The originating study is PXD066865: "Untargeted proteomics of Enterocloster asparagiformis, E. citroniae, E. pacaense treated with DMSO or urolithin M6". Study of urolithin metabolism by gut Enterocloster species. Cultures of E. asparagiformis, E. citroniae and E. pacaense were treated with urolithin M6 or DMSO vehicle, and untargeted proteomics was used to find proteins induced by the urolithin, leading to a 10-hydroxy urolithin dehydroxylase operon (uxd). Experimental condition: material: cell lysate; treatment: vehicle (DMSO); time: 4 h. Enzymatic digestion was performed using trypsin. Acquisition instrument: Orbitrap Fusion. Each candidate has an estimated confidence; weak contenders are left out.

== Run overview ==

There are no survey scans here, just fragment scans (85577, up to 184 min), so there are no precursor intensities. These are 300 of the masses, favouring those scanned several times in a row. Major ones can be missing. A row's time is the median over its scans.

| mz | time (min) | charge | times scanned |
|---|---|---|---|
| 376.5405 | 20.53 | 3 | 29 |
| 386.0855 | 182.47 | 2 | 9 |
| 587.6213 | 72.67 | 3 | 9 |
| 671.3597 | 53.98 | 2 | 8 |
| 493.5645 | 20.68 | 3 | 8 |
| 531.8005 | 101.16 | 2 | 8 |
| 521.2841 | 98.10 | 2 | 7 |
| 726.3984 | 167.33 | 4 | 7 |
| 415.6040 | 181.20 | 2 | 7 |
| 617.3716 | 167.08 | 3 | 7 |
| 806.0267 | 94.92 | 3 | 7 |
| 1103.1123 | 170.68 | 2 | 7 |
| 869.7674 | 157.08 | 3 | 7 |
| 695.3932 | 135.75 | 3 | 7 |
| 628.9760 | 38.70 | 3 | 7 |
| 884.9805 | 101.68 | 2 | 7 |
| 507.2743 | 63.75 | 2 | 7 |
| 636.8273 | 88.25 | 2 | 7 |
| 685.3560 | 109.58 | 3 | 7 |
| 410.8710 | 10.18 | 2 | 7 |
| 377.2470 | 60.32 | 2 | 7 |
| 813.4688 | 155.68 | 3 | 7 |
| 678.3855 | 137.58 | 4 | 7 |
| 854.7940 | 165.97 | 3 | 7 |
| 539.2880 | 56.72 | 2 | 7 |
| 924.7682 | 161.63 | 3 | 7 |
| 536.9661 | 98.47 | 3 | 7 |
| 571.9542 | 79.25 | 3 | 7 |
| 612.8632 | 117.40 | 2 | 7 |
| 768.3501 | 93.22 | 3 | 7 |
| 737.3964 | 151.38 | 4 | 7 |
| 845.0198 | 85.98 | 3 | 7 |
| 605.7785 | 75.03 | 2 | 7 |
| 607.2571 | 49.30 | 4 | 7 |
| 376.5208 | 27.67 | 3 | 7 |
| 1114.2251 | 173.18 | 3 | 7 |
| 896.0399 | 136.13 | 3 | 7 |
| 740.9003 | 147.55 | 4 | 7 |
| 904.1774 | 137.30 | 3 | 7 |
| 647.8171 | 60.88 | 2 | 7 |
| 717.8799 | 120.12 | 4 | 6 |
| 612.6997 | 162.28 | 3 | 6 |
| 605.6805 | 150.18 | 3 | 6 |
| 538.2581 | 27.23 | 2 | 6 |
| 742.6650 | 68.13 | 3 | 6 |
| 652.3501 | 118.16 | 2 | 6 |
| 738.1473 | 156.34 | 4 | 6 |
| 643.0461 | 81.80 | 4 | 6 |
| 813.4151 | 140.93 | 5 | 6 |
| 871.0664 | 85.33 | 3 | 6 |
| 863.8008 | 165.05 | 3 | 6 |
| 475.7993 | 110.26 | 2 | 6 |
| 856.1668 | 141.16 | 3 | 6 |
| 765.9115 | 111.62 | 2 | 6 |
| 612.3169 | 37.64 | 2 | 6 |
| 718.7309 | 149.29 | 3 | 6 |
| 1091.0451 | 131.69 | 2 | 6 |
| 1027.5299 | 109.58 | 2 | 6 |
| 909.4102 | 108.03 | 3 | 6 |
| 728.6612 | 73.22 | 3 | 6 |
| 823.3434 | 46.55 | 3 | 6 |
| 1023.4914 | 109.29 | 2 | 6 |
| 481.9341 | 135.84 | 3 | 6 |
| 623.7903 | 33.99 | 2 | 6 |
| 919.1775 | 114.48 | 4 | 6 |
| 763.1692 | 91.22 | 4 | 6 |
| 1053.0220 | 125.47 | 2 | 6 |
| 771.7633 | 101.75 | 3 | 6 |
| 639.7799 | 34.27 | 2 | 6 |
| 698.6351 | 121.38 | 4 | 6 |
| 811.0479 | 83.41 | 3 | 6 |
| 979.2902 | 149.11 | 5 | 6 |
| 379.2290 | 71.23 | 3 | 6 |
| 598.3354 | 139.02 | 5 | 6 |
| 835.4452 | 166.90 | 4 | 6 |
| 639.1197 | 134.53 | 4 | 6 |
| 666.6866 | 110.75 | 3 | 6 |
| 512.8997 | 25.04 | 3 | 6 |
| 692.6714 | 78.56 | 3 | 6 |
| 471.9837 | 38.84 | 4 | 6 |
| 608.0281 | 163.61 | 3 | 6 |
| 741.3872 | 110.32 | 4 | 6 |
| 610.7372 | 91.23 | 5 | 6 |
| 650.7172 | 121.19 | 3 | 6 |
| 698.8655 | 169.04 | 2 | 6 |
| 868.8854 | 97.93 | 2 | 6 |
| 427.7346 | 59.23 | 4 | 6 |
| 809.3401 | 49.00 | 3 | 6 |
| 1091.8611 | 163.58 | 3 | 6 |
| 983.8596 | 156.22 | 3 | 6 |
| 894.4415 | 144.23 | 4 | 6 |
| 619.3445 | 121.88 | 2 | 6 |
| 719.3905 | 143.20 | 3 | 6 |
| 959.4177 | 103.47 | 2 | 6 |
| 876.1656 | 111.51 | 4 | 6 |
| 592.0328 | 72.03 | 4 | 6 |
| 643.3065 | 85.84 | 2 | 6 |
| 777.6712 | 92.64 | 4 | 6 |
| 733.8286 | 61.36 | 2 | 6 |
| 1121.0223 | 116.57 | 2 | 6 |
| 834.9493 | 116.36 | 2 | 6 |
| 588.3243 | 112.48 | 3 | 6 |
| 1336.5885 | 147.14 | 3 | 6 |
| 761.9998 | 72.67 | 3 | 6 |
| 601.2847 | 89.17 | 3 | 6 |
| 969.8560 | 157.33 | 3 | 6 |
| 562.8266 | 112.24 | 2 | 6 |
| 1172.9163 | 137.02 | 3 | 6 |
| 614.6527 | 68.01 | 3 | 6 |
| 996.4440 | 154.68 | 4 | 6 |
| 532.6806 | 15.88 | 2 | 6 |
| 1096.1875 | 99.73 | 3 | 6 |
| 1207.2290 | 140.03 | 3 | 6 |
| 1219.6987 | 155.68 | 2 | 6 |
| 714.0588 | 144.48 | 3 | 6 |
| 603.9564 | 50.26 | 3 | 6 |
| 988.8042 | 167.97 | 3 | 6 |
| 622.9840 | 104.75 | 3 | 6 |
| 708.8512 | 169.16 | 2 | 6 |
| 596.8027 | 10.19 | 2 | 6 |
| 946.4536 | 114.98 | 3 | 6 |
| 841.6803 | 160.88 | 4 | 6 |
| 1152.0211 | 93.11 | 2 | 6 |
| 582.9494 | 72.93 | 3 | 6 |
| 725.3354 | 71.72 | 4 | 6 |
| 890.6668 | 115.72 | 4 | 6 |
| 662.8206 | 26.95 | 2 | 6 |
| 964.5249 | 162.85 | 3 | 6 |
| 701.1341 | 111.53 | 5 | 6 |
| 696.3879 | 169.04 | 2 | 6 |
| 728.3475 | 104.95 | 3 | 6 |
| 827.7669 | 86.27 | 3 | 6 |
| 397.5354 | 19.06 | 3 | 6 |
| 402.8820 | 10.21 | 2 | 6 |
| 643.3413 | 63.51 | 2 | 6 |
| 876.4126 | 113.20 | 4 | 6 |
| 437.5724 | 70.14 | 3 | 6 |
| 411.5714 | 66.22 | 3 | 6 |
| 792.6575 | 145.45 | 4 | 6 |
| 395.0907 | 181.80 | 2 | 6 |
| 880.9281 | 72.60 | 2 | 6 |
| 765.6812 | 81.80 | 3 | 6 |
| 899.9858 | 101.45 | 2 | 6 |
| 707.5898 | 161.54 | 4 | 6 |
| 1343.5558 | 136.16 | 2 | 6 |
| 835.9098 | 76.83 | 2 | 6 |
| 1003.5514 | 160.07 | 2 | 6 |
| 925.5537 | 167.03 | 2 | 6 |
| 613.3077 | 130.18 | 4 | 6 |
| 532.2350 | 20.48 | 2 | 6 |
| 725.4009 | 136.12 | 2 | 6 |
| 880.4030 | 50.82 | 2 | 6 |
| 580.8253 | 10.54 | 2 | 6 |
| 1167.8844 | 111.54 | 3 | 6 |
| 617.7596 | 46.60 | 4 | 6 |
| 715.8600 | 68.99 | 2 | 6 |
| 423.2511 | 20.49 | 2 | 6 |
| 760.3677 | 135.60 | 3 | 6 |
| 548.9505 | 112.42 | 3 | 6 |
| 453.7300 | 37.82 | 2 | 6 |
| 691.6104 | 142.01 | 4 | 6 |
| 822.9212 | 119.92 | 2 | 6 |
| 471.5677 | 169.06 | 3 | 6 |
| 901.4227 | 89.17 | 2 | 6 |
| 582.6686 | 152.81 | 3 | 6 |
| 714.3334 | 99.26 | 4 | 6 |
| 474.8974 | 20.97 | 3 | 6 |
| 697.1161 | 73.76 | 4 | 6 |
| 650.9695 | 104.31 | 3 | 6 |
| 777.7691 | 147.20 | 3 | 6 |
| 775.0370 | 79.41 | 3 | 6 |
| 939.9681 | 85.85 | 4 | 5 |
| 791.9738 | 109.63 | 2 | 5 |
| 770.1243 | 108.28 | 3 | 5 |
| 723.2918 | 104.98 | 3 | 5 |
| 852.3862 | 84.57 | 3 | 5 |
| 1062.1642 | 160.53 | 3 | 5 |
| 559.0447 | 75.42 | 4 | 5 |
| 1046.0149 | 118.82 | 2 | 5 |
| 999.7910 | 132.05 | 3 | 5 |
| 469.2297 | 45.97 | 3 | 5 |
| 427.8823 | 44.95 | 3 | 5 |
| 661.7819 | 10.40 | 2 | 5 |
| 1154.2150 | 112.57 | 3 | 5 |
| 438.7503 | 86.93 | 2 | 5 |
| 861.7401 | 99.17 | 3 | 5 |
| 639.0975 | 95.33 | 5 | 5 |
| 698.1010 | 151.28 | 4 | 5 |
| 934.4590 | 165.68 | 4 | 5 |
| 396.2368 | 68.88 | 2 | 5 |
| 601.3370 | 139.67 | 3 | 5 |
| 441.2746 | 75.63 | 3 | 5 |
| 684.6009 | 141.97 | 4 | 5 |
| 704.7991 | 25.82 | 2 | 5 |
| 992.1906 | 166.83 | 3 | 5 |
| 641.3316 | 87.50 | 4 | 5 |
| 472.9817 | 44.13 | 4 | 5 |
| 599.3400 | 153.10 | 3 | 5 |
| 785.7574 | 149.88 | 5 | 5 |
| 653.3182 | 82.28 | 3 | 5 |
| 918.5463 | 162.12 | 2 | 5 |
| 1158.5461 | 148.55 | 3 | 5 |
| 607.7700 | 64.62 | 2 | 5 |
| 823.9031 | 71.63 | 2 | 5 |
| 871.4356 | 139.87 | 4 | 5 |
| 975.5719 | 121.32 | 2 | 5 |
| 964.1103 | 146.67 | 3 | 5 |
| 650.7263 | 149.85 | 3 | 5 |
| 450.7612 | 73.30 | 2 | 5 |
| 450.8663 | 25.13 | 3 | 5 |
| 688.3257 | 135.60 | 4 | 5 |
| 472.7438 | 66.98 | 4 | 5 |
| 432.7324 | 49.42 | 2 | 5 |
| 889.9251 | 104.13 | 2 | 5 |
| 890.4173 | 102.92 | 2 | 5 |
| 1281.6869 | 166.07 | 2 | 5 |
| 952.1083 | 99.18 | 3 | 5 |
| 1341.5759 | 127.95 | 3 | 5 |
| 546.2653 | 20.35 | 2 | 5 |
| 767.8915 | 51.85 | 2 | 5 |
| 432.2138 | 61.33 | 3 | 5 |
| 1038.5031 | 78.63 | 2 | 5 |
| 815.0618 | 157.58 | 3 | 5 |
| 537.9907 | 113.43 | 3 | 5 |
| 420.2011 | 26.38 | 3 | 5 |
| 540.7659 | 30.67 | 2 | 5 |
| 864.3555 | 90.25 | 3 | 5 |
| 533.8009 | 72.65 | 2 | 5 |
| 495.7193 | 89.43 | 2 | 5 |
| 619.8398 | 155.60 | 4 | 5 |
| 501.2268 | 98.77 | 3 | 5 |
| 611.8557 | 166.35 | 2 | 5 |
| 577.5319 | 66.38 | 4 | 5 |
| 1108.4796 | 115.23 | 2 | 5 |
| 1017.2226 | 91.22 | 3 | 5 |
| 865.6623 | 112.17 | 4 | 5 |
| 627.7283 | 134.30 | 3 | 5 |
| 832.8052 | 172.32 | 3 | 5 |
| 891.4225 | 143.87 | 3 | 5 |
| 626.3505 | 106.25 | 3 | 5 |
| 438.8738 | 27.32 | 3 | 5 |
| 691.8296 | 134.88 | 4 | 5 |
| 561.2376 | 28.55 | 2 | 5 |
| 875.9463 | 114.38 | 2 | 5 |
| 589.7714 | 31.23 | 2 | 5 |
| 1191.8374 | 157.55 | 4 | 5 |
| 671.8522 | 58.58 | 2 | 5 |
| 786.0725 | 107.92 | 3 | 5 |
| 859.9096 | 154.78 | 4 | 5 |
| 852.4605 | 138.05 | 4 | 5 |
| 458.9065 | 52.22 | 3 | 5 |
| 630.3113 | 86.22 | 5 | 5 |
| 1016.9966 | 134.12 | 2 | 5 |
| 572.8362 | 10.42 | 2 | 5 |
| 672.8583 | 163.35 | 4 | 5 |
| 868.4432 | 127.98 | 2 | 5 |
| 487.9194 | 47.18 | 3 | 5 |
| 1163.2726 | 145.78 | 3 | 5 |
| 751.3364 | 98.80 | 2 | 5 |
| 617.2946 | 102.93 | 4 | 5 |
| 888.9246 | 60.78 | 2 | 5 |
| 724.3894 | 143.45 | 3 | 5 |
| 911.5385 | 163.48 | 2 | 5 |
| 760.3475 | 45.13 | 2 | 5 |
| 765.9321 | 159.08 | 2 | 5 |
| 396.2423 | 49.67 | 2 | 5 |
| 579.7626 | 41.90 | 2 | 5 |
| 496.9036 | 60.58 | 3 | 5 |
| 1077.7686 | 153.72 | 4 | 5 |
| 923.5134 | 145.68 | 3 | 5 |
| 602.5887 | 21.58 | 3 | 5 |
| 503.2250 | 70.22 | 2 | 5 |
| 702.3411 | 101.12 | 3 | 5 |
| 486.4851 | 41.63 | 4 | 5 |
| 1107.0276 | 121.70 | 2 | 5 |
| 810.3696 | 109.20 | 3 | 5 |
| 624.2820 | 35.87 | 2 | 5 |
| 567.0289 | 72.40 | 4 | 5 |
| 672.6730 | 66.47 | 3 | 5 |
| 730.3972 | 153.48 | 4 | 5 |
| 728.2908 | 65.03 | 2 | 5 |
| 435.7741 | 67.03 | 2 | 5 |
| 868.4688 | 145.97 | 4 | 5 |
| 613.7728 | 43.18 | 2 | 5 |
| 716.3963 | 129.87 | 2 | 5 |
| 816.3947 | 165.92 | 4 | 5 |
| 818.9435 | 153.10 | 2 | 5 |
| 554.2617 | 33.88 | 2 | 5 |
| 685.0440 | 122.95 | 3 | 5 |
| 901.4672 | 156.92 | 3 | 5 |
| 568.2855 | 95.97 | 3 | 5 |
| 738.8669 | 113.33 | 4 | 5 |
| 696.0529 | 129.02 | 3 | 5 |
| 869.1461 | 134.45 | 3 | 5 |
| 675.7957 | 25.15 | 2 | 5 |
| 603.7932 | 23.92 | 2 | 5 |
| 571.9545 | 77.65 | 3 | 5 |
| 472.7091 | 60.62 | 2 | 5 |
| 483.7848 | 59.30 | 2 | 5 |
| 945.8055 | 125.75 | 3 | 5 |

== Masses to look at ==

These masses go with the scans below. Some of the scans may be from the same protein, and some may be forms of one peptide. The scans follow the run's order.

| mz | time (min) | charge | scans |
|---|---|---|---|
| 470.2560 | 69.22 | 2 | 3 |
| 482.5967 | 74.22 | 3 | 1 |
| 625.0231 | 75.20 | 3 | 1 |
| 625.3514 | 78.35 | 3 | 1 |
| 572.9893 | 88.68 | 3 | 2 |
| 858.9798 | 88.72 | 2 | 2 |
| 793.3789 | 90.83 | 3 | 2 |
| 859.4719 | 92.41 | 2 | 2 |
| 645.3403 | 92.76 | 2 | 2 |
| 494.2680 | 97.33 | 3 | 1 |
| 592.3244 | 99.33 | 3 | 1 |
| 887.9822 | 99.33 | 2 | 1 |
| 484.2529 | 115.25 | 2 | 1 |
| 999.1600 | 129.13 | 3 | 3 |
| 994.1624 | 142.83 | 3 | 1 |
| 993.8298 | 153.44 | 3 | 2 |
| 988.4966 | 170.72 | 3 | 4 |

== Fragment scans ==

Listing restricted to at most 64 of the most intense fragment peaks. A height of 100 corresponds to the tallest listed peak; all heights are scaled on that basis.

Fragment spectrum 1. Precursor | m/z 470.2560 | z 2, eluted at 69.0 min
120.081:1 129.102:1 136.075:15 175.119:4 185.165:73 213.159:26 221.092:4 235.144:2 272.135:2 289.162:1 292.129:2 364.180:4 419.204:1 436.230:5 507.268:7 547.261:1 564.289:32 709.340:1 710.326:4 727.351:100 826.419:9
Proposed peptide: IVYGAFNR
Estimated probability: 0.99
Identified fragments: 175.119 -> y1, 289.162 -> y2, 436.230 -> y3, 507.268 -> y4, 564.289 -> y5, 727.351 -> y6, 364.180 -> y6^2, 826.419 -> y7, 213.159 -> b2, 272.135 -> y2-NH3, 419.204 -> y3-NH3, 547.261 -> y5-NH3, 710.326 -> y6-NH3, 185.165 -> a2, 221.092 -> internal-YG, 292.129 -> internal-YGA, 120.081 -> Imm-F, 136.075 -> Imm-Y

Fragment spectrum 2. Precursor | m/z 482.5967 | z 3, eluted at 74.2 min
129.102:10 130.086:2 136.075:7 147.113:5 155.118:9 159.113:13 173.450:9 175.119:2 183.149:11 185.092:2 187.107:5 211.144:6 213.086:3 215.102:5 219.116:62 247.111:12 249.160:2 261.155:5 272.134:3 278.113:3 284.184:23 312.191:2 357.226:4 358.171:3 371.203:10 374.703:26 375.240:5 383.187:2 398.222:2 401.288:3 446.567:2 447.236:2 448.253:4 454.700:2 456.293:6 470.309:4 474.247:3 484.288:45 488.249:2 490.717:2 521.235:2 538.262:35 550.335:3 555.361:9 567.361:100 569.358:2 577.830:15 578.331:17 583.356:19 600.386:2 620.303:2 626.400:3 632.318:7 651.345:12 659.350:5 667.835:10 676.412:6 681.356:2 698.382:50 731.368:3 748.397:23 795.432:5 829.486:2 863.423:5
Proposed peptide: RDVLVDPIYNNK
Estimated probability: 0.99
Identified fragments: 147.113 -> y1, 261.155 -> y2, 538.262 -> y4, 651.345 -> y5, 748.397 -> y6, 374.703 -> y6^2, 863.423 -> y7, 272.134 -> b2, 371.203 -> b3, 484.288 -> b4, 583.356 -> b5, 698.382 -> b6, 795.432 -> b7, 398.222 -> b7^2, 129.102 -> y1-H2O, 130.086 -> y1-NH3, 358.171 -> y3-NH3, 521.235 -> y4-NH3, 731.368 -> y6-NH3, 681.356 -> b6-NH3, 456.293 -> a4, 555.361 -> a5, 488.249 -> internal-PIYN, 136.075 -> Imm-Y

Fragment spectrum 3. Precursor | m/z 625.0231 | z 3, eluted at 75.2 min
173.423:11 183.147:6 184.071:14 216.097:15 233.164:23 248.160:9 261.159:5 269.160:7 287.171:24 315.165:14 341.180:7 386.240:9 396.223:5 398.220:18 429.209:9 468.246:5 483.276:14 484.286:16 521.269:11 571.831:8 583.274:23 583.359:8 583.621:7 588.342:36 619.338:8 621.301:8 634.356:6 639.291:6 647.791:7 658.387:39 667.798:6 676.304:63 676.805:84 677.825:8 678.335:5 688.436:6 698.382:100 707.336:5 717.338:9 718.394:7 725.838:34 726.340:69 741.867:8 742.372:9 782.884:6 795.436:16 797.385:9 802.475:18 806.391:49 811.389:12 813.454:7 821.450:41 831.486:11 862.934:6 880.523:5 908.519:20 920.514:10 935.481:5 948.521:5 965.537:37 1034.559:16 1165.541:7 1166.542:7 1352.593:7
Relative to scan 2, this peptide measures about 427.28 Da heavier. Recurring here: scan 2's b4, b5, b6, b7 and b7^2. Shifted by that mass, divided by the ion's charge: scan 2's y2 to 688.436 (y6 here), y4 to 965.537 (y8 here), y6^2 to 588.342 (y10^2 here).
Proposed peptide: RDVLVDPIYNNKVVTK
Estimated probability: 0.99
Identified fragments: 248.160 -> y2, 688.436 -> y6, 802.475 -> y7, 965.537 -> y8, 483.276 -> y8^2, 588.342 -> y10^2, 484.286 -> b4, 583.359 -> b5, 698.382 -> b6, 795.436 -> b7, 398.220 -> b7^2, 908.519 -> b8, 813.454 -> b14^2, 948.521 -> y8-NH3, 341.180 -> b6-NH3^2, 880.523 -> a8, 619.338 -> precursor-NH3^3
Probable co-eluting peptide: NTNVYPLSSVR/2 at m/z 625.33, with 216.097 -> b2, 429.209 -> b4, 658.387 -> y6, 821.450 -> y7, 920.514 -> y8, 1034.559 -> y9

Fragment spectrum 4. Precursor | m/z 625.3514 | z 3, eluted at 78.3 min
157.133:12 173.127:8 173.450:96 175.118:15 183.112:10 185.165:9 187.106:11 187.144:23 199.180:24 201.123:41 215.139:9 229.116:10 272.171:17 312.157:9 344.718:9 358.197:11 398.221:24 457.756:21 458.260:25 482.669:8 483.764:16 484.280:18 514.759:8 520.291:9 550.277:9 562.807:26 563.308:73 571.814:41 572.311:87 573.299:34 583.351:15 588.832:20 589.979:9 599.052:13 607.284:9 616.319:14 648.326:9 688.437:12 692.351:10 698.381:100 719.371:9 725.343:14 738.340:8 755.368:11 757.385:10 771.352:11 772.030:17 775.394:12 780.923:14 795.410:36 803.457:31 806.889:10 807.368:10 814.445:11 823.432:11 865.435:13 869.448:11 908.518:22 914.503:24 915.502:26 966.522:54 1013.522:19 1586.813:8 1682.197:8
Against scan 3, the neutral mass is about 0.98 Da heavier. Recurring here: that scan's b4, b5, b6, b7^2, b8 and y6. Moved by the same mass, divided by the ion's charge: scan 3's y7 to 803.457, y8 to 966.522, y8^2 to 483.764, y10^2 to 588.832.
Proposed peptide: RDVLVDPIYN[+0.9840]NKVVTK
Estimated probability: 0.70
Alternatives: other, 0.30
Identified fragments: 688.437 -> y6, 344.718 -> y6^2, 803.457 -> y7, 966.522 -> y8, 483.764 -> y8^2, 588.832 -> y10^2, 484.280 -> b4, 583.351 -> b5, 698.381 -> b6, 398.221 -> b7^2, 908.518 -> b8, 215.139 -> y4-NH3^2, 312.157 -> internal-VDP

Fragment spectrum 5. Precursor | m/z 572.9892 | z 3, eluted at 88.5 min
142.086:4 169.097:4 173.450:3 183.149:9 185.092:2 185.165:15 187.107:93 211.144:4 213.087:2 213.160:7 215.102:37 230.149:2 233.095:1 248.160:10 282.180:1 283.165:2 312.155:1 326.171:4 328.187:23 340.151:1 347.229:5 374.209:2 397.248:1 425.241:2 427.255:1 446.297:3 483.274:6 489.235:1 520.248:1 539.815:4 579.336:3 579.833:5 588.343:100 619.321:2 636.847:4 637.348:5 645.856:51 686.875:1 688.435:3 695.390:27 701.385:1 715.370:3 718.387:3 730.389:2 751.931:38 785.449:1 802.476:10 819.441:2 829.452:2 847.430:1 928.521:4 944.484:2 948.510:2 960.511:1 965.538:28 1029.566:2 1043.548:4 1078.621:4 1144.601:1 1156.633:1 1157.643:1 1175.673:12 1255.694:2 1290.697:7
Relative to scan 3, this peptide measures about 156.10 Da lighter. The peaks in common include that scan's y2, y6, y7, y8, y8^2 and y10^2. Moved by the same mass: scan 3's b4 to 328.187 (b3 here), b5 to 427.255 (b4 here).
Proposed peptide: DVLVDPIYNNKVVTK
Estimated probability: 0.99
Identified fragments: 248.160 -> y2, 347.229 -> y3, 446.297 -> y4, 688.435 -> y6, 802.476 -> y7, 965.538 -> y8, 483.274 -> y8^2, 1078.621 -> y9, 539.815 -> y9^2, 1175.673 -> y10, 588.343 -> y10^2, 1290.697 -> y11, 645.856 -> y11^2, 695.390 -> y12^2, 751.931 -> y13^2, 215.102 -> b2, 328.187 -> b3, 427.255 -> b4, 230.149 -> y2-H2O, 785.449 -> y7-NH3, 948.510 -> y8-NH3, 579.336 -> y10-H2O^2, 579.833 -> y10-NH3^2, 636.847 -> y11-H2O^2, 637.348 -> y11-NH3^2, 686.875 -> y12-NH3^2, 187.107 -> a2, 183.149 -> internal-PI-CO, 185.092 -> internal-DP-CO, 185.165 -> internal-VL-CO, 211.144 -> internal-PI, 213.087 -> internal-DP, 213.160 -> internal-VL, 312.155 -> internal-VDP, 326.171 -> internal-DPI, 374.209 -> internal-PIY, 425.241 -> internal-LVDP, 489.235 -> internal-DPIY, 520.248 -> internal-YNNK, 730.389 -> internal-PIYNNK

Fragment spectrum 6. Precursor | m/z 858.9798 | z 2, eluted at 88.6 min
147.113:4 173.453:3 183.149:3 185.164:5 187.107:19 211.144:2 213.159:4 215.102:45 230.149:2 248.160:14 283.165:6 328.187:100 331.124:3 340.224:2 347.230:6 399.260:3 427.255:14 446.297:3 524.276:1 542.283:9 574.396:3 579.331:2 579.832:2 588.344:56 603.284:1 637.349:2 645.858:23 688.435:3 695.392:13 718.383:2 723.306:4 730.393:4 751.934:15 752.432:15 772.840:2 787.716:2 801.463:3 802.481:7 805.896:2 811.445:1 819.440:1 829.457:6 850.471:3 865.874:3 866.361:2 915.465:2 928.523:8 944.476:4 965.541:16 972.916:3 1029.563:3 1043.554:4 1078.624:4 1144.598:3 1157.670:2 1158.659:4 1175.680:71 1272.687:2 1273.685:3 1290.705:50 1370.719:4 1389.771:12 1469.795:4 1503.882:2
Same neutral mass as scan 5, in a different charge state and at about the same time. Shared peaks include that scan's y8, y9, y10, y10^2, y11, y11^2, y12^2 and y13^2.
Proposed peptide: DVLVDPIYNNKVVTK
Estimated probability: 0.99
Identified fragments: 147.113 -> y1, 248.160 -> y2, 347.230 -> y3, 446.297 -> y4, 574.396 -> y5, 688.435 -> y6, 802.481 -> y7, 965.541 -> y8, 1078.624 -> y9, 1175.680 -> y10, 588.344 -> y10^2, 1290.705 -> y11, 645.858 -> y11^2, 1389.771 -> y12, 695.392 -> y12^2, 751.934 -> y13^2, 801.463 -> y14^2, 215.102 -> b2, 328.187 -> b3, 427.255 -> b4, 542.283 -> b5, 1370.719 -> b12, 1469.795 -> b13, 230.149 -> y2-H2O, 1157.670 -> y10-H2O, 1158.659 -> y10-NH3, 579.331 -> y10-H2O^2, 579.832 -> y10-NH3^2, 1272.687 -> y11-H2O, 1273.685 -> y11-NH3, 637.349 -> y11-NH3^2, 524.276 -> b5-H2O, 187.107 -> a2, 399.260 -> a4, 850.471 -> precursor-NH3^2, 183.149 -> internal-PI-CO, 185.164 -> internal-VL-CO, 211.144 -> internal-PI, 213.159 -> internal-VL, 730.393 -> internal-PIYNNK, 752.432 -> y13^2 isotope

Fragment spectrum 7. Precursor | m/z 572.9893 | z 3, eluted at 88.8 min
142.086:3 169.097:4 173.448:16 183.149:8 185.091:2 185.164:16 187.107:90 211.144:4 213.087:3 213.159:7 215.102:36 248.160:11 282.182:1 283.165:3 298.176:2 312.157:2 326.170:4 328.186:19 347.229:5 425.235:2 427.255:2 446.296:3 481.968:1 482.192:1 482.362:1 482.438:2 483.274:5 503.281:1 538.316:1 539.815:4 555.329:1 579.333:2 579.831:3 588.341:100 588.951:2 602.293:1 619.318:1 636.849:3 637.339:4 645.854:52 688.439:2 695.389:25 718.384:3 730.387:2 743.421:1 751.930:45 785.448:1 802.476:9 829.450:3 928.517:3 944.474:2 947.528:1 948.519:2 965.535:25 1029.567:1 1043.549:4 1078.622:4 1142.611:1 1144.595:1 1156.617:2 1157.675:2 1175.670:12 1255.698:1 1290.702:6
Same precursor as scan 5 and at about the same time. Recurring here: scan 5's y9, y9^2, y10, y10^2, y11, y11^2, y12^2 and y13^2.
Proposed peptide: DVLVDPIYNNKVVTK
Estimated probability: 0.99
Identified fragments: 248.160 -> y2, 347.229 -> y3, 446.296 -> y4, 688.439 -> y6, 802.476 -> y7, 965.535 -> y8, 483.274 -> y8^2, 1078.622 -> y9, 539.815 -> y9^2, 1175.670 -> y10, 588.341 -> y10^2, 1290.702 -> y11, 645.854 -> y11^2, 695.389 -> y12^2, 751.930 -> y13^2, 215.102 -> b2, 328.186 -> b3, 427.255 -> b4, 785.448 -> y7-NH3, 947.528 -> y8-H2O, 948.519 -> y8-NH3, 1157.675 -> y10-H2O, 579.333 -> y10-H2O^2, 579.831 -> y10-NH3^2, 636.849 -> y11-H2O^2, 637.339 -> y11-NH3^2, 743.421 -> y13-NH3^2, 187.107 -> a2, 183.149 -> internal-PI-CO, 185.091 -> internal-DP-CO, 185.164 -> internal-VL-CO, 211.144 -> internal-PI, 213.087 -> internal-DP, 213.159 -> internal-VL, 312.157 -> internal-VDP, 326.170 -> internal-DPI, 425.235 -> internal-LVDP, 602.293 -> internal-PIYNN, 730.387 -> internal-PIYNNK

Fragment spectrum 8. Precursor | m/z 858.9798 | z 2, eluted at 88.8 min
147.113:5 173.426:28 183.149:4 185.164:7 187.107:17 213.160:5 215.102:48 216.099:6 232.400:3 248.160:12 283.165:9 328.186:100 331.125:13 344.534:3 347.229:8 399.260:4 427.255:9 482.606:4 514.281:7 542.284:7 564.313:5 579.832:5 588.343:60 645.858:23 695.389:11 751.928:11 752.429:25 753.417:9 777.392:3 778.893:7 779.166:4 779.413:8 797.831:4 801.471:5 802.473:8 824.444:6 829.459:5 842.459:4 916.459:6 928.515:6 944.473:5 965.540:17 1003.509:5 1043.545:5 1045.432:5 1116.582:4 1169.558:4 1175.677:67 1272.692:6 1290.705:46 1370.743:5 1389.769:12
The same precursor as scan 6 and at about the same time. The peaks in common include scan 6's y10, y10^2, y11, y11^2, y12, y12^2, y13^2 and y14^2.
Proposed peptide: DVLVDPIYNNKVVTK
Estimated probability: 0.99
Identified fragments: 147.113 -> y1, 248.160 -> y2, 347.229 -> y3, 802.473 -> y7, 965.540 -> y8, 1175.677 -> y10, 588.343 -> y10^2, 1290.705 -> y11, 645.858 -> y11^2, 1389.769 -> y12, 695.389 -> y12^2, 751.928 -> y13^2, 801.471 -> y14^2, 215.102 -> b2, 328.186 -> b3, 427.255 -> b4, 542.284 -> b5, 1370.743 -> b12, 579.832 -> y10-NH3^2, 1272.692 -> y11-H2O, 187.107 -> a2, 399.260 -> a4, 185.164 -> internal-VL-CO, 213.160 -> internal-VL

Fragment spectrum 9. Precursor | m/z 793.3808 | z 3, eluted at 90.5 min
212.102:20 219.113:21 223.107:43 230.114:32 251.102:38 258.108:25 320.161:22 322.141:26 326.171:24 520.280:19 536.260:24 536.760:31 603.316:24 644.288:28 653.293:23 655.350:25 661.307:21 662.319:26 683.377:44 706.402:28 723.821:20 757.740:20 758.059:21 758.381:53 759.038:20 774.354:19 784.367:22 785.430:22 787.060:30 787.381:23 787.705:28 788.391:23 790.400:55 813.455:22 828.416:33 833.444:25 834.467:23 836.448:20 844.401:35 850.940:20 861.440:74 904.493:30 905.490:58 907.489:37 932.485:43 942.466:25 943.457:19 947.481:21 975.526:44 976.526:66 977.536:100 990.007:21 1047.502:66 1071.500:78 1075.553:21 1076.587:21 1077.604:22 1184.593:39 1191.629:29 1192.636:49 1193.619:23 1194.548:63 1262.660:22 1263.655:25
Proposed peptide: TQEERLANEIM[+15.9949]DAANNTGASVK
Estimated probability: 0.90
Identified fragments: 790.400 -> y8, 861.440 -> y9, 932.485 -> y10, 1047.502 -> y11, 1194.548 -> y12, 230.114 -> b2, 644.288 -> b5, 828.416 -> b7, 942.466 -> b8, 1071.500 -> b9, 536.260 -> b9^2, 1184.593 -> b10, 723.821 -> b12^2, 844.401 -> y9-NH3, 212.102 -> b2-H2O, 787.381 -> precursor-H2O^3, 787.705 -> precursor-NH3^3, 258.108 -> internal-DAA, 536.760 -> b9^2 isotope

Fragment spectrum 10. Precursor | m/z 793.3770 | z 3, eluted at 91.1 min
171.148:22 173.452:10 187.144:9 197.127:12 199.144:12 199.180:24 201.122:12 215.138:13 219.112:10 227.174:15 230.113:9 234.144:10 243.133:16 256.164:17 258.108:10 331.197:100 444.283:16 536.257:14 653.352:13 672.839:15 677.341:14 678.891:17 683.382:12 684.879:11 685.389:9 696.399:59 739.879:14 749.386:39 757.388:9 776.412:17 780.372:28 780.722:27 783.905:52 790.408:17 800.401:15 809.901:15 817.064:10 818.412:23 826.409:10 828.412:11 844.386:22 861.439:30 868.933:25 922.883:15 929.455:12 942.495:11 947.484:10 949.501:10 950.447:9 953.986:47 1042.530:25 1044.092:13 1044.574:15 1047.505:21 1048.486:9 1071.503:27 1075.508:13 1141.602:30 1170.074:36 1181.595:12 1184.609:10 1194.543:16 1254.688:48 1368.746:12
Same precursor as scan 9. Recurring here: that scan's b7, b9, b9^2, b10, y8, y9, y11 and y12.
Proposed peptide: TQEERLANEIM[+15.9949]DAANNTGASVK
Estimated probability: 0.90
Identified fragments: 790.408 -> y8, 861.439 -> y9, 1047.505 -> y11, 1194.543 -> y12, 230.113 -> b2, 757.388 -> b6, 828.412 -> b7, 1071.503 -> b9, 536.257 -> b9^2, 1184.609 -> b10, 950.447 -> b17-H2O^2

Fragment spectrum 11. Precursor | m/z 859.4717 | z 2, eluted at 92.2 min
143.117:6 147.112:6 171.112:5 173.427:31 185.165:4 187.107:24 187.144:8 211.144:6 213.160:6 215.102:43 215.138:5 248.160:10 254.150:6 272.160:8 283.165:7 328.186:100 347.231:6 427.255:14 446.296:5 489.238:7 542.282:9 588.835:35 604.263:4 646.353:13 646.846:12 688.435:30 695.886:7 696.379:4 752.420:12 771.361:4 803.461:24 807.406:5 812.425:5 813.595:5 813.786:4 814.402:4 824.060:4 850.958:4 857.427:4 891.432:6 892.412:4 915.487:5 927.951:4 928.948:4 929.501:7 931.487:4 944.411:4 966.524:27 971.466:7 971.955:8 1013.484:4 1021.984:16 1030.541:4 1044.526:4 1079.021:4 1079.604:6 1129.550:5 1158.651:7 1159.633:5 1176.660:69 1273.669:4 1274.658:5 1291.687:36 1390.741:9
Compared with scan 7, this peptide measures about 0.98 Da heavier. The peaks in common include that scan's b2, b3, b4, y2, y3, y4 and y6. Moved by the same mass, divided by the ion's charge: that scan's y7 to 803.461, y8 to 966.524, y9 to 1079.604, y10 to 1176.660, y10^2 to 588.835.
Proposed peptide: DVLVDPIYN[+0.9840]NKVVTK
Estimated probability: 0.98
Identified fragments: 147.112 -> y1, 248.160 -> y2, 347.231 -> y3, 446.296 -> y4, 688.435 -> y6, 803.461 -> y7, 966.524 -> y8, 1079.604 -> y9, 1176.660 -> y10, 588.835 -> y10^2, 1291.687 -> y11, 646.353 -> y11^2, 695.886 -> y12^2, 215.102 -> b2, 328.186 -> b3, 427.255 -> b4, 542.282 -> b5, 752.420 -> b7, 915.487 -> b8, 1158.651 -> y10-H2O, 1159.633 -> y10-NH3, 1273.669 -> y11-H2O, 1274.658 -> y11-NH3, 1013.484 -> b9-NH3, 187.107 -> a2, 850.958 -> precursor-NH3^2, 185.165 -> internal-VL-CO, 211.144 -> internal-PI, 213.160 -> internal-VL, 489.238 -> internal-DPIY

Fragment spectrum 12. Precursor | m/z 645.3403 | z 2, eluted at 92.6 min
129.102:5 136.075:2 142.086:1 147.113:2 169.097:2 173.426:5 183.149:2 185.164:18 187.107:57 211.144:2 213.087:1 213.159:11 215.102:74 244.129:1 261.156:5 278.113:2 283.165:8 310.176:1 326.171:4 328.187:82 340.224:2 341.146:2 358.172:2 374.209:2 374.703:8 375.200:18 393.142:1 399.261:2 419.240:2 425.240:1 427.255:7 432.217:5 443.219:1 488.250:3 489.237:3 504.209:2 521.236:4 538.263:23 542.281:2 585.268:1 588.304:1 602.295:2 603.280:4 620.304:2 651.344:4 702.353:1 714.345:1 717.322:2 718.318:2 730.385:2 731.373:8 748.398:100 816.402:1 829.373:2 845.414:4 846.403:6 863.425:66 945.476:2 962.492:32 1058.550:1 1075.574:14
Compared with scan 2, the neutral mass is about 156.10 Da lighter. Shared peaks include scan 2's y1, y2, y4, y5, y6, y6^2 and y7. Shifted by that mass: that scan's b3 to 215.102 (b2 here), b4 to 328.187 (b3 here), b5 to 427.255 (b4 here), b6 to 542.281 (b5 here).
Proposed peptide: DVLVDPIYNNK
Estimated probability: 0.99
Identified fragments: 147.113 -> y1, 261.156 -> y2, 375.200 -> y3, 538.263 -> y4, 651.344 -> y5, 748.398 -> y6, 374.703 -> y6^2, 863.425 -> y7, 432.217 -> y7^2, 962.492 -> y8, 1075.574 -> y9, 215.102 -> b2, 328.187 -> b3, 427.255 -> b4, 542.281 -> b5, 129.102 -> y1-H2O, 244.129 -> y2-NH3, 358.172 -> y3-NH3, 521.236 -> y4-NH3, 731.373 -> y6-NH3, 845.414 -> y7-H2O, 846.403 -> y7-NH3, 1058.550 -> y9-NH3, 310.176 -> b3-H2O, 187.107 -> a2, 399.261 -> a4, 183.149 -> internal-PI-CO, 185.164 -> internal-VL-CO, 211.144 -> internal-PI, 213.087 -> internal-DP, 213.159 -> internal-VL, 278.113 -> internal-YN, 326.171 -> internal-DPI, 374.209 -> internal-PIY, 425.240 -> internal-LVDP, 488.250 -> internal-PIYN, 489.237 -> internal-DPIY, 602.295 -> internal-PIYNN, 136.075 -> Imm-Y

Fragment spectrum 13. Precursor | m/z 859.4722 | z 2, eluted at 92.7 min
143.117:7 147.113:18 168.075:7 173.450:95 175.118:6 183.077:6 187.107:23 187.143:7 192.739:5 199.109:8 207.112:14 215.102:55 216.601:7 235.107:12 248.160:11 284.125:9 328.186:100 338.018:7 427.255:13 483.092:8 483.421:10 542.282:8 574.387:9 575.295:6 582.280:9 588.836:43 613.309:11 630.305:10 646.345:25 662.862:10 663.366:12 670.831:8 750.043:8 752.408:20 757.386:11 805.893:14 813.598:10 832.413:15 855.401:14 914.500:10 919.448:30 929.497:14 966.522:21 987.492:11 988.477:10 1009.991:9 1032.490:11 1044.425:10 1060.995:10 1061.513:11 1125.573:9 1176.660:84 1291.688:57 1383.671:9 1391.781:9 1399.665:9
The same precursor as scan 11 and at about the same time. A modification may sit on another residue here, which would move the fragments between the two sites. Shared peaks include that scan's b5, y1, y2, y8, y10, y10^2, y11 and y11^2.
Proposed peptide: DVLVDPIYNN[+0.9840]KVVTK
Estimated probability: 0.70
Alternatives: DVLVDPIYN[+0.9840]NKVVTK, 0.25
Identified fragments (top candidate): 147.113 -> y1, 248.160 -> y2, 574.387 -> y5, 966.522 -> y8, 1176.660 -> y10, 588.836 -> y10^2, 1291.688 -> y11, 646.345 -> y11^2, 215.102 -> b2, 328.186 -> b3, 427.255 -> b4, 542.282 -> b5, 187.107 -> a2

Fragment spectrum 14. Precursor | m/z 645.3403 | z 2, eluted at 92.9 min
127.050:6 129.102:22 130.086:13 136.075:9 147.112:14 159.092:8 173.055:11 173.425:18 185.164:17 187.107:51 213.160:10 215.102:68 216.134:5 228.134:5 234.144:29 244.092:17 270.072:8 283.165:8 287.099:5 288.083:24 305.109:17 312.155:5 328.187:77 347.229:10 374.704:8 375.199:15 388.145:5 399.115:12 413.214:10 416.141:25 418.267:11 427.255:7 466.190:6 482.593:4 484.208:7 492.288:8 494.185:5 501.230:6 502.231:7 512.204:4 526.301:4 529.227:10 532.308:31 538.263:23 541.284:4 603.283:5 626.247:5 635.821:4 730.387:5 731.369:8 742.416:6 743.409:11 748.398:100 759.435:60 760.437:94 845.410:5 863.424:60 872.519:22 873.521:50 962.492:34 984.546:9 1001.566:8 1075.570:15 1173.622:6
The same precursor as scan 12 and at about the same time. Recurring here: that scan's y1, y3, y4, y6, y6^2, y7, y8 and y9.
Proposed peptide: DVLVDPIYNNK
Estimated probability: 0.99
Identified fragments: 147.112 -> y1, 375.199 -> y3, 538.263 -> y4, 748.398 -> y6, 374.704 -> y6^2, 863.424 -> y7, 962.492 -> y8, 1075.570 -> y9, 215.102 -> b2, 328.187 -> b3, 427.255 -> b4, 129.102 -> y1-H2O, 130.086 -> y1-NH3, 731.369 -> y6-NH3, 845.410 -> y7-H2O, 187.107 -> a2, 185.164 -> internal-VL-CO, 213.160 -> internal-VL, 312.155 -> internal-VDP, 136.075 -> Imm-Y

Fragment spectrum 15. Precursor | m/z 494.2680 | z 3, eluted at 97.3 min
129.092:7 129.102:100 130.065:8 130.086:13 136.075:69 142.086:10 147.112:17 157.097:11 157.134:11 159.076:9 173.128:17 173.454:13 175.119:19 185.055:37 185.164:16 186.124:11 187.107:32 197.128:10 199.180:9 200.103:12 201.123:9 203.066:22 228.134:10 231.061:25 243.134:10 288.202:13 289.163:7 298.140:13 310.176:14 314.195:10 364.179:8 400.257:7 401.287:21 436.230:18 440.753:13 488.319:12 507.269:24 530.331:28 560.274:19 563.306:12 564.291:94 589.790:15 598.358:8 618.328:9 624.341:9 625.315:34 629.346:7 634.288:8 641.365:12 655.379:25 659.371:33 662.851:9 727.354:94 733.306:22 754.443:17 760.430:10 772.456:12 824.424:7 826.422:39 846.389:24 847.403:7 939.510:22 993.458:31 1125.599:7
Relative to scan 1, the neutral mass is about 541.28 Da heavier. The peaks in common include scan 1's y1, y2, y3, y4, y5, y6, y6^2 and y7. Moved by the same mass: that scan's b2 to 754.443 (b7 here).
Proposed peptide: GVAQK[+58.0055]IVYGAFNR
Estimated probability: 0.75
Alternatives: other, 0.25
Identified fragments: 175.119 -> y1, 289.163 -> y2, 436.230 -> y3, 507.269 -> y4, 564.291 -> y5, 727.354 -> y6, 364.179 -> y6^2, 826.422 -> y7, 939.510 -> y8, 1125.599 -> y9, 563.306 -> y9^2, 662.851 -> y11^2, 157.097 -> b2, 228.134 -> b3, 655.379 -> b6, 754.443 -> b7, 129.102 -> a2, 200.103 -> internal-AQ, 136.075 -> Imm-Y

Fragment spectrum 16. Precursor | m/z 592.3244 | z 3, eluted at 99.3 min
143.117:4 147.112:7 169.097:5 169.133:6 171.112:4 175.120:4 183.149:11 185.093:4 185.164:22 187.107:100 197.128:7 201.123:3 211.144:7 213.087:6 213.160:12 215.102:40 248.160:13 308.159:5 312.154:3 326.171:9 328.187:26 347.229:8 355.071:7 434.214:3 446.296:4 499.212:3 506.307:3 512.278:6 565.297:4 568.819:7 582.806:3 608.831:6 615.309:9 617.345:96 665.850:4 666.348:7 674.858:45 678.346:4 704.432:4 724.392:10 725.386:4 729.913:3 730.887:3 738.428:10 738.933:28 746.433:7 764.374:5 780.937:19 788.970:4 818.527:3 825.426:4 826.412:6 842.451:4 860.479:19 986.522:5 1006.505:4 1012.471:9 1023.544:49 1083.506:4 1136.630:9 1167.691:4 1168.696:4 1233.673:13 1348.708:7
Compared with scan 7, the neutral mass is about 58.01 Da heavier. Recurring here: that scan's b2, b3, y2, y3 and y4. Moved by the same mass, divided by the ion's charge: that scan's y6 to 746.433, y7 to 860.479, y8 to 1023.544, y8^2 to 512.278, y9 to 1136.630.
Proposed peptide: DVLVDPIYNNK[+58.0055]VVTK
Estimated probability: 0.75
Alternatives: other, 0.25
Identified fragments: 147.112 -> y1, 248.160 -> y2, 347.229 -> y3, 446.296 -> y4, 746.433 -> y6, 860.479 -> y7, 1023.544 -> y8, 512.278 -> y8^2, 1136.630 -> y9, 568.819 -> y9^2, 1233.673 -> y10, 617.345 -> y10^2, 1348.708 -> y11, 674.858 -> y11^2, 724.392 -> y12^2, 780.937 -> y13^2, 215.102 -> b2, 328.187 -> b3, 608.831 -> y10-NH3^2, 665.850 -> y11-H2O^2, 666.348 -> y11-NH3^2, 187.107 -> a2, 183.149 -> internal-PI-CO, 185.093 -> internal-DP-CO, 185.164 -> internal-VL-CO, 201.123 -> internal-VT, 211.144 -> internal-PI, 213.087 -> internal-DP, 213.160 -> internal-VL, 312.154 -> internal-VDP, 326.171 -> internal-DPI

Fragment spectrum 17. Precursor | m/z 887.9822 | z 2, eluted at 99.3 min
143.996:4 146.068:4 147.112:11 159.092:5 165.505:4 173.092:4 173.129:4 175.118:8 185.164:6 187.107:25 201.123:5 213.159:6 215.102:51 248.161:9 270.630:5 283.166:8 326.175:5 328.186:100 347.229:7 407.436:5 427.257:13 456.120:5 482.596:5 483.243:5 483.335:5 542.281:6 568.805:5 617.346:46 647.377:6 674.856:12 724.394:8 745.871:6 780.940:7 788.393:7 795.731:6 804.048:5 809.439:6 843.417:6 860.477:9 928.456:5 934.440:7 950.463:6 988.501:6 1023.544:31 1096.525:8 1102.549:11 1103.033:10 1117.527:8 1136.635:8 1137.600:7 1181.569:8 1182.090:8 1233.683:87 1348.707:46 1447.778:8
Against scan 7, the neutral mass is about 58.00 Da heavier. Recurring here: that scan's b2, b3, b4, y2 and y3. Moved by the same mass, divided by the ion's charge: scan 7's y7 to 860.477, y8 to 1023.544, y9 to 1136.635, y10 to 1233.683, y10^2 to 617.346.
Proposed peptide: DVLVDPIYNNK[+58.0055]VVTK
Estimated probability: 0.70
Alternatives: other, 0.30
Identified fragments: 147.112 -> y1, 248.161 -> y2, 347.229 -> y3, 860.477 -> y7, 1023.544 -> y8, 1136.635 -> y9, 1233.683 -> y10, 617.346 -> y10^2, 1348.707 -> y11, 674.856 -> y11^2, 1447.778 -> y12, 724.394 -> y12^2, 780.940 -> y13^2, 215.102 -> b2, 328.186 -> b3, 427.257 -> b4, 542.281 -> b5, 187.107 -> a2, 173.129 -> internal-VT-CO, 185.164 -> internal-VL-CO, 201.123 -> internal-VT, 213.159 -> internal-VL, 788.393 -> internal-PIYNNK[+58.0055]

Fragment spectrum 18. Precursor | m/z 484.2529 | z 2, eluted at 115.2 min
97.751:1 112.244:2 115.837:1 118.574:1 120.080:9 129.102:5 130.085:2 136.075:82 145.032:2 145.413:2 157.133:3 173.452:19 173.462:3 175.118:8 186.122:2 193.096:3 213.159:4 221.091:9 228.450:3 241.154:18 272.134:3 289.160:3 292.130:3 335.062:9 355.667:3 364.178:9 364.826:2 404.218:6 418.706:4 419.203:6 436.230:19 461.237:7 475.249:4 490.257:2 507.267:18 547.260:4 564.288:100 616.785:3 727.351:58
Against scan 1, the neutral mass is about 27.99 Da heavier. The peaks in common include that scan's y1, y2, y3, y4, y5, y6 and y6^2. Shifted by that mass: scan 1's b2 to 241.154.
Proposed peptide: [+27.9949]-IVYGAFNR
Estimated probability: 0.90
Identified fragments: 175.118 -> y1, 289.160 -> y2, 436.230 -> y3, 507.267 -> y4, 564.288 -> y5, 727.351 -> y6, 364.178 -> y6^2, 241.154 -> b2, 404.218 -> b3, 461.237 -> b4, 272.134 -> y2-NH3, 419.203 -> y3-NH3, 547.260 -> y5-NH3, 355.667 -> y6-NH3^2, 213.159 -> a2, 475.249 -> precursor-H2O^2, 193.096 -> internal-YG-CO, 221.091 -> internal-YG, 292.130 -> internal-YGA, 120.080 -> Imm-F, 136.075 -> Imm-Y

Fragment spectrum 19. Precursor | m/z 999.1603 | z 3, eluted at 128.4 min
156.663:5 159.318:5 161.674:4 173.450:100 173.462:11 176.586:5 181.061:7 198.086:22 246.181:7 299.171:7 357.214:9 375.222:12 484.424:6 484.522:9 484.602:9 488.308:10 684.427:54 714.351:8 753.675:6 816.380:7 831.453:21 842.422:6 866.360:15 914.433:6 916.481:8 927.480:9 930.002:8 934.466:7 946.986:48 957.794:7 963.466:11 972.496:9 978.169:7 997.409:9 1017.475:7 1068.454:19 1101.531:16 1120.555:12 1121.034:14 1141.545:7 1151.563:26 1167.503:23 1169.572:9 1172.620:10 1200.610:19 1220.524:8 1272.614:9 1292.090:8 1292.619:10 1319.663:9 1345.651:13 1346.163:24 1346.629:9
Proposed peptide: VAETTGKDAVEVFEEAM[+15.9949]NNIM[+15.9949]PVLEVK
Estimated probability: 0.90
Identified fragments: 246.181 -> y2, 375.222 -> y3, 488.308 -> y4, 684.427 -> y6, 831.453 -> y7, 1172.620 -> y10, 1319.663 -> y11, 972.496 -> b10, 1101.531 -> b11, 1200.610 -> b12, 357.214 -> y3-H2O, 816.380 -> y14-NH3^2, 1017.475 -> b19-H2O^2

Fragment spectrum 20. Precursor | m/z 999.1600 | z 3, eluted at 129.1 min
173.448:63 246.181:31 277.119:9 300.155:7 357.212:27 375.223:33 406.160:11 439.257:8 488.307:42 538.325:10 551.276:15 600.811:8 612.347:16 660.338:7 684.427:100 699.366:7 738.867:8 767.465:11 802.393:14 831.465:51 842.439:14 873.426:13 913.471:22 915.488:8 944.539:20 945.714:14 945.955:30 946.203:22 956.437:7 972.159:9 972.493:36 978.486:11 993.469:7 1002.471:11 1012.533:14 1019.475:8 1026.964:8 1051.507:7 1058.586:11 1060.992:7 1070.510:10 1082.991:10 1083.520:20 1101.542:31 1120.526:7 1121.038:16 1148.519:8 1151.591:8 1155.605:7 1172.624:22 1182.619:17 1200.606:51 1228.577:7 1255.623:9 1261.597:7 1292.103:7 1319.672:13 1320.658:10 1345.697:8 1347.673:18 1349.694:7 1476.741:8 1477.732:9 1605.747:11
The same precursor as scan 19. The peaks in common include that scan's b12, y2, y3, y4, y6, y7, y10 and y11.
Proposed peptide: VAETTGKDAVEVFEEAM[+15.9949]NNIM[+15.9949]PVLEVK
Estimated probability: 0.99
Identified fragments: 246.181 -> y2, 375.223 -> y3, 488.307 -> y4, 684.427 -> y6, 831.465 -> y7, 944.539 -> y8, 1058.586 -> y9, 1172.624 -> y10, 1319.672 -> y11, 660.338 -> y11^2, 300.155 -> b3, 802.393 -> b8, 873.426 -> b9, 972.493 -> b10, 1101.542 -> b11, 551.276 -> b11^2, 1200.606 -> b12, 600.811 -> b12^2, 1347.673 -> b13, 1476.741 -> b14, 738.867 -> b14^2, 1605.747 -> b15, 1082.991 -> b20^2, 357.212 -> y3-H2O, 767.465 -> y7-CH4SO, 1155.605 -> y10-NH3, 1083.520 -> b11-H2O, 1182.619 -> b12-H2O, 993.469 -> precursor-NH3^3, 277.119 -> internal-FE, 406.160 -> internal-FEE, 439.257 -> internal-PVLE, 538.325 -> internal-PVLEV

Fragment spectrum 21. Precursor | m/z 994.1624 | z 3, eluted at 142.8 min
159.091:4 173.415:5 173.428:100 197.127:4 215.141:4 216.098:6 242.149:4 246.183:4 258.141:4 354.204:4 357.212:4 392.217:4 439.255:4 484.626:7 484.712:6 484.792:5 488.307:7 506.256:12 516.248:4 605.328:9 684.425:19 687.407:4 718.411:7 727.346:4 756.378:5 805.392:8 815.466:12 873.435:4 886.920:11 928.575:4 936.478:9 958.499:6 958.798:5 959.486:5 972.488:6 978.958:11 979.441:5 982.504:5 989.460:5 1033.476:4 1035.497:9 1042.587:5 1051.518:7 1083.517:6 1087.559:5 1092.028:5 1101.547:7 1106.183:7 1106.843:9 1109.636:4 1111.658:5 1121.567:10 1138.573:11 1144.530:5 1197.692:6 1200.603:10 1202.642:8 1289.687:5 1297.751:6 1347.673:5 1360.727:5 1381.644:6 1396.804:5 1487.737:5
Proposed peptide: VAETTGKDAVEVFEEAM[+15.9949]NNIMPVLEVK at M+1
Estimated probability: 0.90
Identified fragments: 246.183 -> y2, 488.307 -> y4, 684.425 -> y6, 815.466 -> y7, 1042.587 -> y9, 873.435 -> b9, 972.488 -> b10, 1101.547 -> b11, 1200.603 -> b12, 1347.673 -> b13, 357.212 -> y3-H2O, 1083.517 -> b11-H2O

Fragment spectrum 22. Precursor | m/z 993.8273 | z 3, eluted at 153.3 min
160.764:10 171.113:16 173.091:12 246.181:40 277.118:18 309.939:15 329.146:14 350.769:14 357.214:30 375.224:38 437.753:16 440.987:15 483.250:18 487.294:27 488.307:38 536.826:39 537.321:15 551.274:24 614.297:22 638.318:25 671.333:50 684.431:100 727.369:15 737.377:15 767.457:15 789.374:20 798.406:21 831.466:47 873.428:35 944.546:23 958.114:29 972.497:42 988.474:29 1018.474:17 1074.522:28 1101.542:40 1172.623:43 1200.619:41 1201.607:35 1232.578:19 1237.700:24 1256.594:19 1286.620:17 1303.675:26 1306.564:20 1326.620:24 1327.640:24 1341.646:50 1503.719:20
Relative to scan 20, this peptide measures about 16.00 Da lighter. The peaks in common include scan 20's b12, y2, y3, y4, y6, y7, y8 and y10. Shifted by that mass: that scan's y11 to 1303.675.
Proposed peptide: VAETTGKDAVEVFEEAMNNIM[+15.9949]PVLEVK
Estimated probability: 0.99
Identified fragments: 246.181 -> y2, 375.224 -> y3, 488.307 -> y4, 684.431 -> y6, 831.466 -> y7, 944.546 -> y8, 1172.623 -> y10, 1303.675 -> y11, 171.113 -> b2, 873.428 -> b9, 972.497 -> b10, 1101.542 -> b11, 551.274 -> b11^2, 1200.619 -> b12, 1018.474 -> b19^2, 357.214 -> y3-H2O, 277.118 -> internal-FE

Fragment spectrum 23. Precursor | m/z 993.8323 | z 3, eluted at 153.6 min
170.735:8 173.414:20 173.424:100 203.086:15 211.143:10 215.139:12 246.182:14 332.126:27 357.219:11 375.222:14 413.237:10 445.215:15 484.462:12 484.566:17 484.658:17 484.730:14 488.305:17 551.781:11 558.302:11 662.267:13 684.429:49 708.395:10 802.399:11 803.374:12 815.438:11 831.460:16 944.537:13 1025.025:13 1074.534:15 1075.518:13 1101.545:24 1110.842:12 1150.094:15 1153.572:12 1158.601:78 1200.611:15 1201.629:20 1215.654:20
The same precursor as scan 22 and at about the same time. Recurring here: scan 22's b11, b12, y2, y3, y4, y6, y7 and y8.
Proposed peptide: VAETTGKDAVEVFEEAMNNIM[+15.9949]PVLEVK
Estimated probability: 0.90
Identified fragments: 246.182 -> y2, 375.222 -> y3, 488.305 -> y4, 684.429 -> y6, 831.460 -> y7, 944.537 -> y8, 802.399 -> b8, 1101.545 -> b11, 1200.611 -> b12, 803.374 -> b15^2, 357.219 -> y3-H2O, 332.126 -> internal-EAM

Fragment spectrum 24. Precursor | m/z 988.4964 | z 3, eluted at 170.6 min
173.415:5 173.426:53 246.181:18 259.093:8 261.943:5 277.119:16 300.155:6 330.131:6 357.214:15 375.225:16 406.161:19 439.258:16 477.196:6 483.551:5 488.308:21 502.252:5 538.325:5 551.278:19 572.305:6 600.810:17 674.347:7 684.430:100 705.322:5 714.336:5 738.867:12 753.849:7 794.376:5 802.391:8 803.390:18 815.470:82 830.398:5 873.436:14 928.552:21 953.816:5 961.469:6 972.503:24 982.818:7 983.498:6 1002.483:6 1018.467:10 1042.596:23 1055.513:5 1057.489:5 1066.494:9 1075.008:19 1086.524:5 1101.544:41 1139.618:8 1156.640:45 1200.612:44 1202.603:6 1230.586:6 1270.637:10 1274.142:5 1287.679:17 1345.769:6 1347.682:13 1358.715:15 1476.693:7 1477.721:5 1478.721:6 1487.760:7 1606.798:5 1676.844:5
Relative to scan 22, this peptide measures about 15.99 Da lighter. Recurring here: that scan's b11, b11^2, b12, b19^2, y2, y3, y4 and y6. Shifted by that mass: scan 22's y7 to 815.470, y8 to 928.552, y10 to 1156.640, y11 to 1287.679.
Proposed peptide: VAETTGKDAVEVFEEAMNNIMPVLEVK
Estimated probability: 0.99
Identified fragments: 246.181 -> y2, 375.225 -> y3, 488.308 -> y4, 684.430 -> y6, 815.470 -> y7, 928.552 -> y8, 1042.596 -> y9, 1156.640 -> y10, 1287.679 -> y11, 1358.715 -> y12, 1487.760 -> y13, 300.155 -> b3, 502.252 -> b5, 802.391 -> b8, 873.436 -> b9, 972.503 -> b10, 1101.544 -> b11, 551.278 -> b11^2, 1200.612 -> b12, 600.810 -> b12^2, 1347.682 -> b13, 674.347 -> b13^2, 738.867 -> b14^2, 803.390 -> b15^2, 1018.467 -> b19^2, 1075.008 -> b20^2, 357.214 -> y3-H2O, 1139.618 -> y10-NH3, 794.376 -> b15-H2O^2, 830.398 -> b16-NH3^2, 1066.494 -> b20-NH3^2, 982.818 -> precursor-NH3^3, 259.093 -> internal-EE, 277.119 -> internal-FE, 330.131 -> internal-EEA, 406.161 -> internal-FEE, 439.258 -> internal-PVLE, 477.196 -> internal-FEEA, 538.325 -> internal-PVLEV

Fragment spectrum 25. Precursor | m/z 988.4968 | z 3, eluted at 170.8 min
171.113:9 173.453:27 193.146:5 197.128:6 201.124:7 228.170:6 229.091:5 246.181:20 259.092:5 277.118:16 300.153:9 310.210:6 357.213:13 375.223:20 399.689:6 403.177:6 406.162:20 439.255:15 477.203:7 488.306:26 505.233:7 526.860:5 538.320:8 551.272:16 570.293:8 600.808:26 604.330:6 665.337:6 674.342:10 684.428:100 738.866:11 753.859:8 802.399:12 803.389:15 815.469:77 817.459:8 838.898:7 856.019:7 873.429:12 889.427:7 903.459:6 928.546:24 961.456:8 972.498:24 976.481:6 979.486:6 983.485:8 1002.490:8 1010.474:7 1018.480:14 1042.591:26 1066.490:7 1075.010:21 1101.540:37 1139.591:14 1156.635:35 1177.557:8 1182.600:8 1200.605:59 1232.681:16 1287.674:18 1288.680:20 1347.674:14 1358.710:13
The same precursor as scan 24 and at about the same time. Shared peaks include that scan's y4, y6, y7, y8, y9, y10, y11 and y12.
Proposed peptide: VAETTGKDAVEVFEEAMNNIMPVLEVK
Estimated probability: 0.99
Identified fragments: 246.181 -> y2, 375.223 -> y3, 488.306 -> y4, 684.428 -> y6, 815.469 -> y7, 928.546 -> y8, 1042.591 -> y9, 1156.635 -> y10, 1287.674 -> y11, 1358.710 -> y12, 171.113 -> b2, 300.153 -> b3, 802.399 -> b8, 873.429 -> b9, 972.498 -> b10, 1101.540 -> b11, 551.272 -> b11^2, 1200.605 -> b12, 600.808 -> b12^2, 1347.674 -> b13, 674.342 -> b13^2, 738.866 -> b14^2, 803.389 -> b15^2, 838.898 -> b16^2, 961.456 -> b18^2, 1018.480 -> b19^2, 1075.010 -> b20^2, 228.170 -> y2-H2O, 357.213 -> y3-H2O, 1182.600 -> b12-H2O, 665.337 -> b13-H2O^2, 1066.490 -> b20-NH3^2, 197.128 -> internal-PV, 229.091 -> internal-NN, 259.092 -> internal-EE, 277.118 -> internal-FE, 310.210 -> internal-PVL, 406.162 -> internal-FEE, 439.255 -> internal-PVLE, 538.320 -> internal-PVLEV, 1288.680 -> y11 isotope

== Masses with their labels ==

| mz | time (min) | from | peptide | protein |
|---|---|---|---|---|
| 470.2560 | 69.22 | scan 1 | IVYGAFNR | rpsG |
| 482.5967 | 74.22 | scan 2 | RDVLVDPIYNNK | rpsG |
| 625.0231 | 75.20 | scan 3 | RDVLVDPIYNNKVVTK | rpsG |
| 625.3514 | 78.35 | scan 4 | RDVLVDPIYN[+0.9840]NKVVTK (uncertain) | rpsG, if the peptide is right |
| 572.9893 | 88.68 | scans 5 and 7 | DVLVDPIYNNKVVTK | rpsG |
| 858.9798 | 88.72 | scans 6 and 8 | DVLVDPIYNNKVVTK | rpsG |
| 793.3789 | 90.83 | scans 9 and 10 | TQEERLANEIM[+15.9949]DAANNTGASVK | rpsG |
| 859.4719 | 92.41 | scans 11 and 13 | DVLVDPIYN[+0.9840]NKVVTK | rpsG |
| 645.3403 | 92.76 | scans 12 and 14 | DVLVDPIYNNK | rpsG |
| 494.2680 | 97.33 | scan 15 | GVAQK[+58.0055]IVYGAFNR (uncertain) | rpsG, if the peptide is right |
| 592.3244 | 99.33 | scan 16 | DVLVDPIYNNK[+58.0055]VVTK (uncertain) | rpsG, if the peptide is right |
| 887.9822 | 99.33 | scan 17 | DVLVDPIYNNK[+58.0055]VVTK (uncertain) | rpsG, if the peptide is right |
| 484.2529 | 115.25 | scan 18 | [+27.9949]-IVYGAFNR | rpsG |
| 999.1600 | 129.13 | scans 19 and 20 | VAETTGKDAVEVFEEAM[+15.9949]NNIM[+15.9949]PVLEVK | rpsG |
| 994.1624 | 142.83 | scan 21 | VAETTGKDAVEVFEEAM[+15.9949]NNIMPVLEVK at M+1 | rpsG |
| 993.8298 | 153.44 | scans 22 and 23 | VAETTGKDAVEVFEEAMNNIM[+15.9949]PVLEVK | rpsG |
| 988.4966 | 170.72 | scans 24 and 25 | VAETTGKDAVEVFEEAMNNIMPVLEVK | rpsG |

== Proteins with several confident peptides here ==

- Scans 1, 2, 3, 5, 6, 7, 8, 9, 10, 11, 12, 13, 14, 18, 19, 20, 21, 22, 23, 24 and 25: 7 peptides of Small ribosomal subunit protein uS7 (rpsG, C0D874, [Clostridium] asparagiforme). These scans cover residues 20-35, 52-86 and 125-146 of its 166 residues. Scans 4, 15, 16 and 17 may belong here too.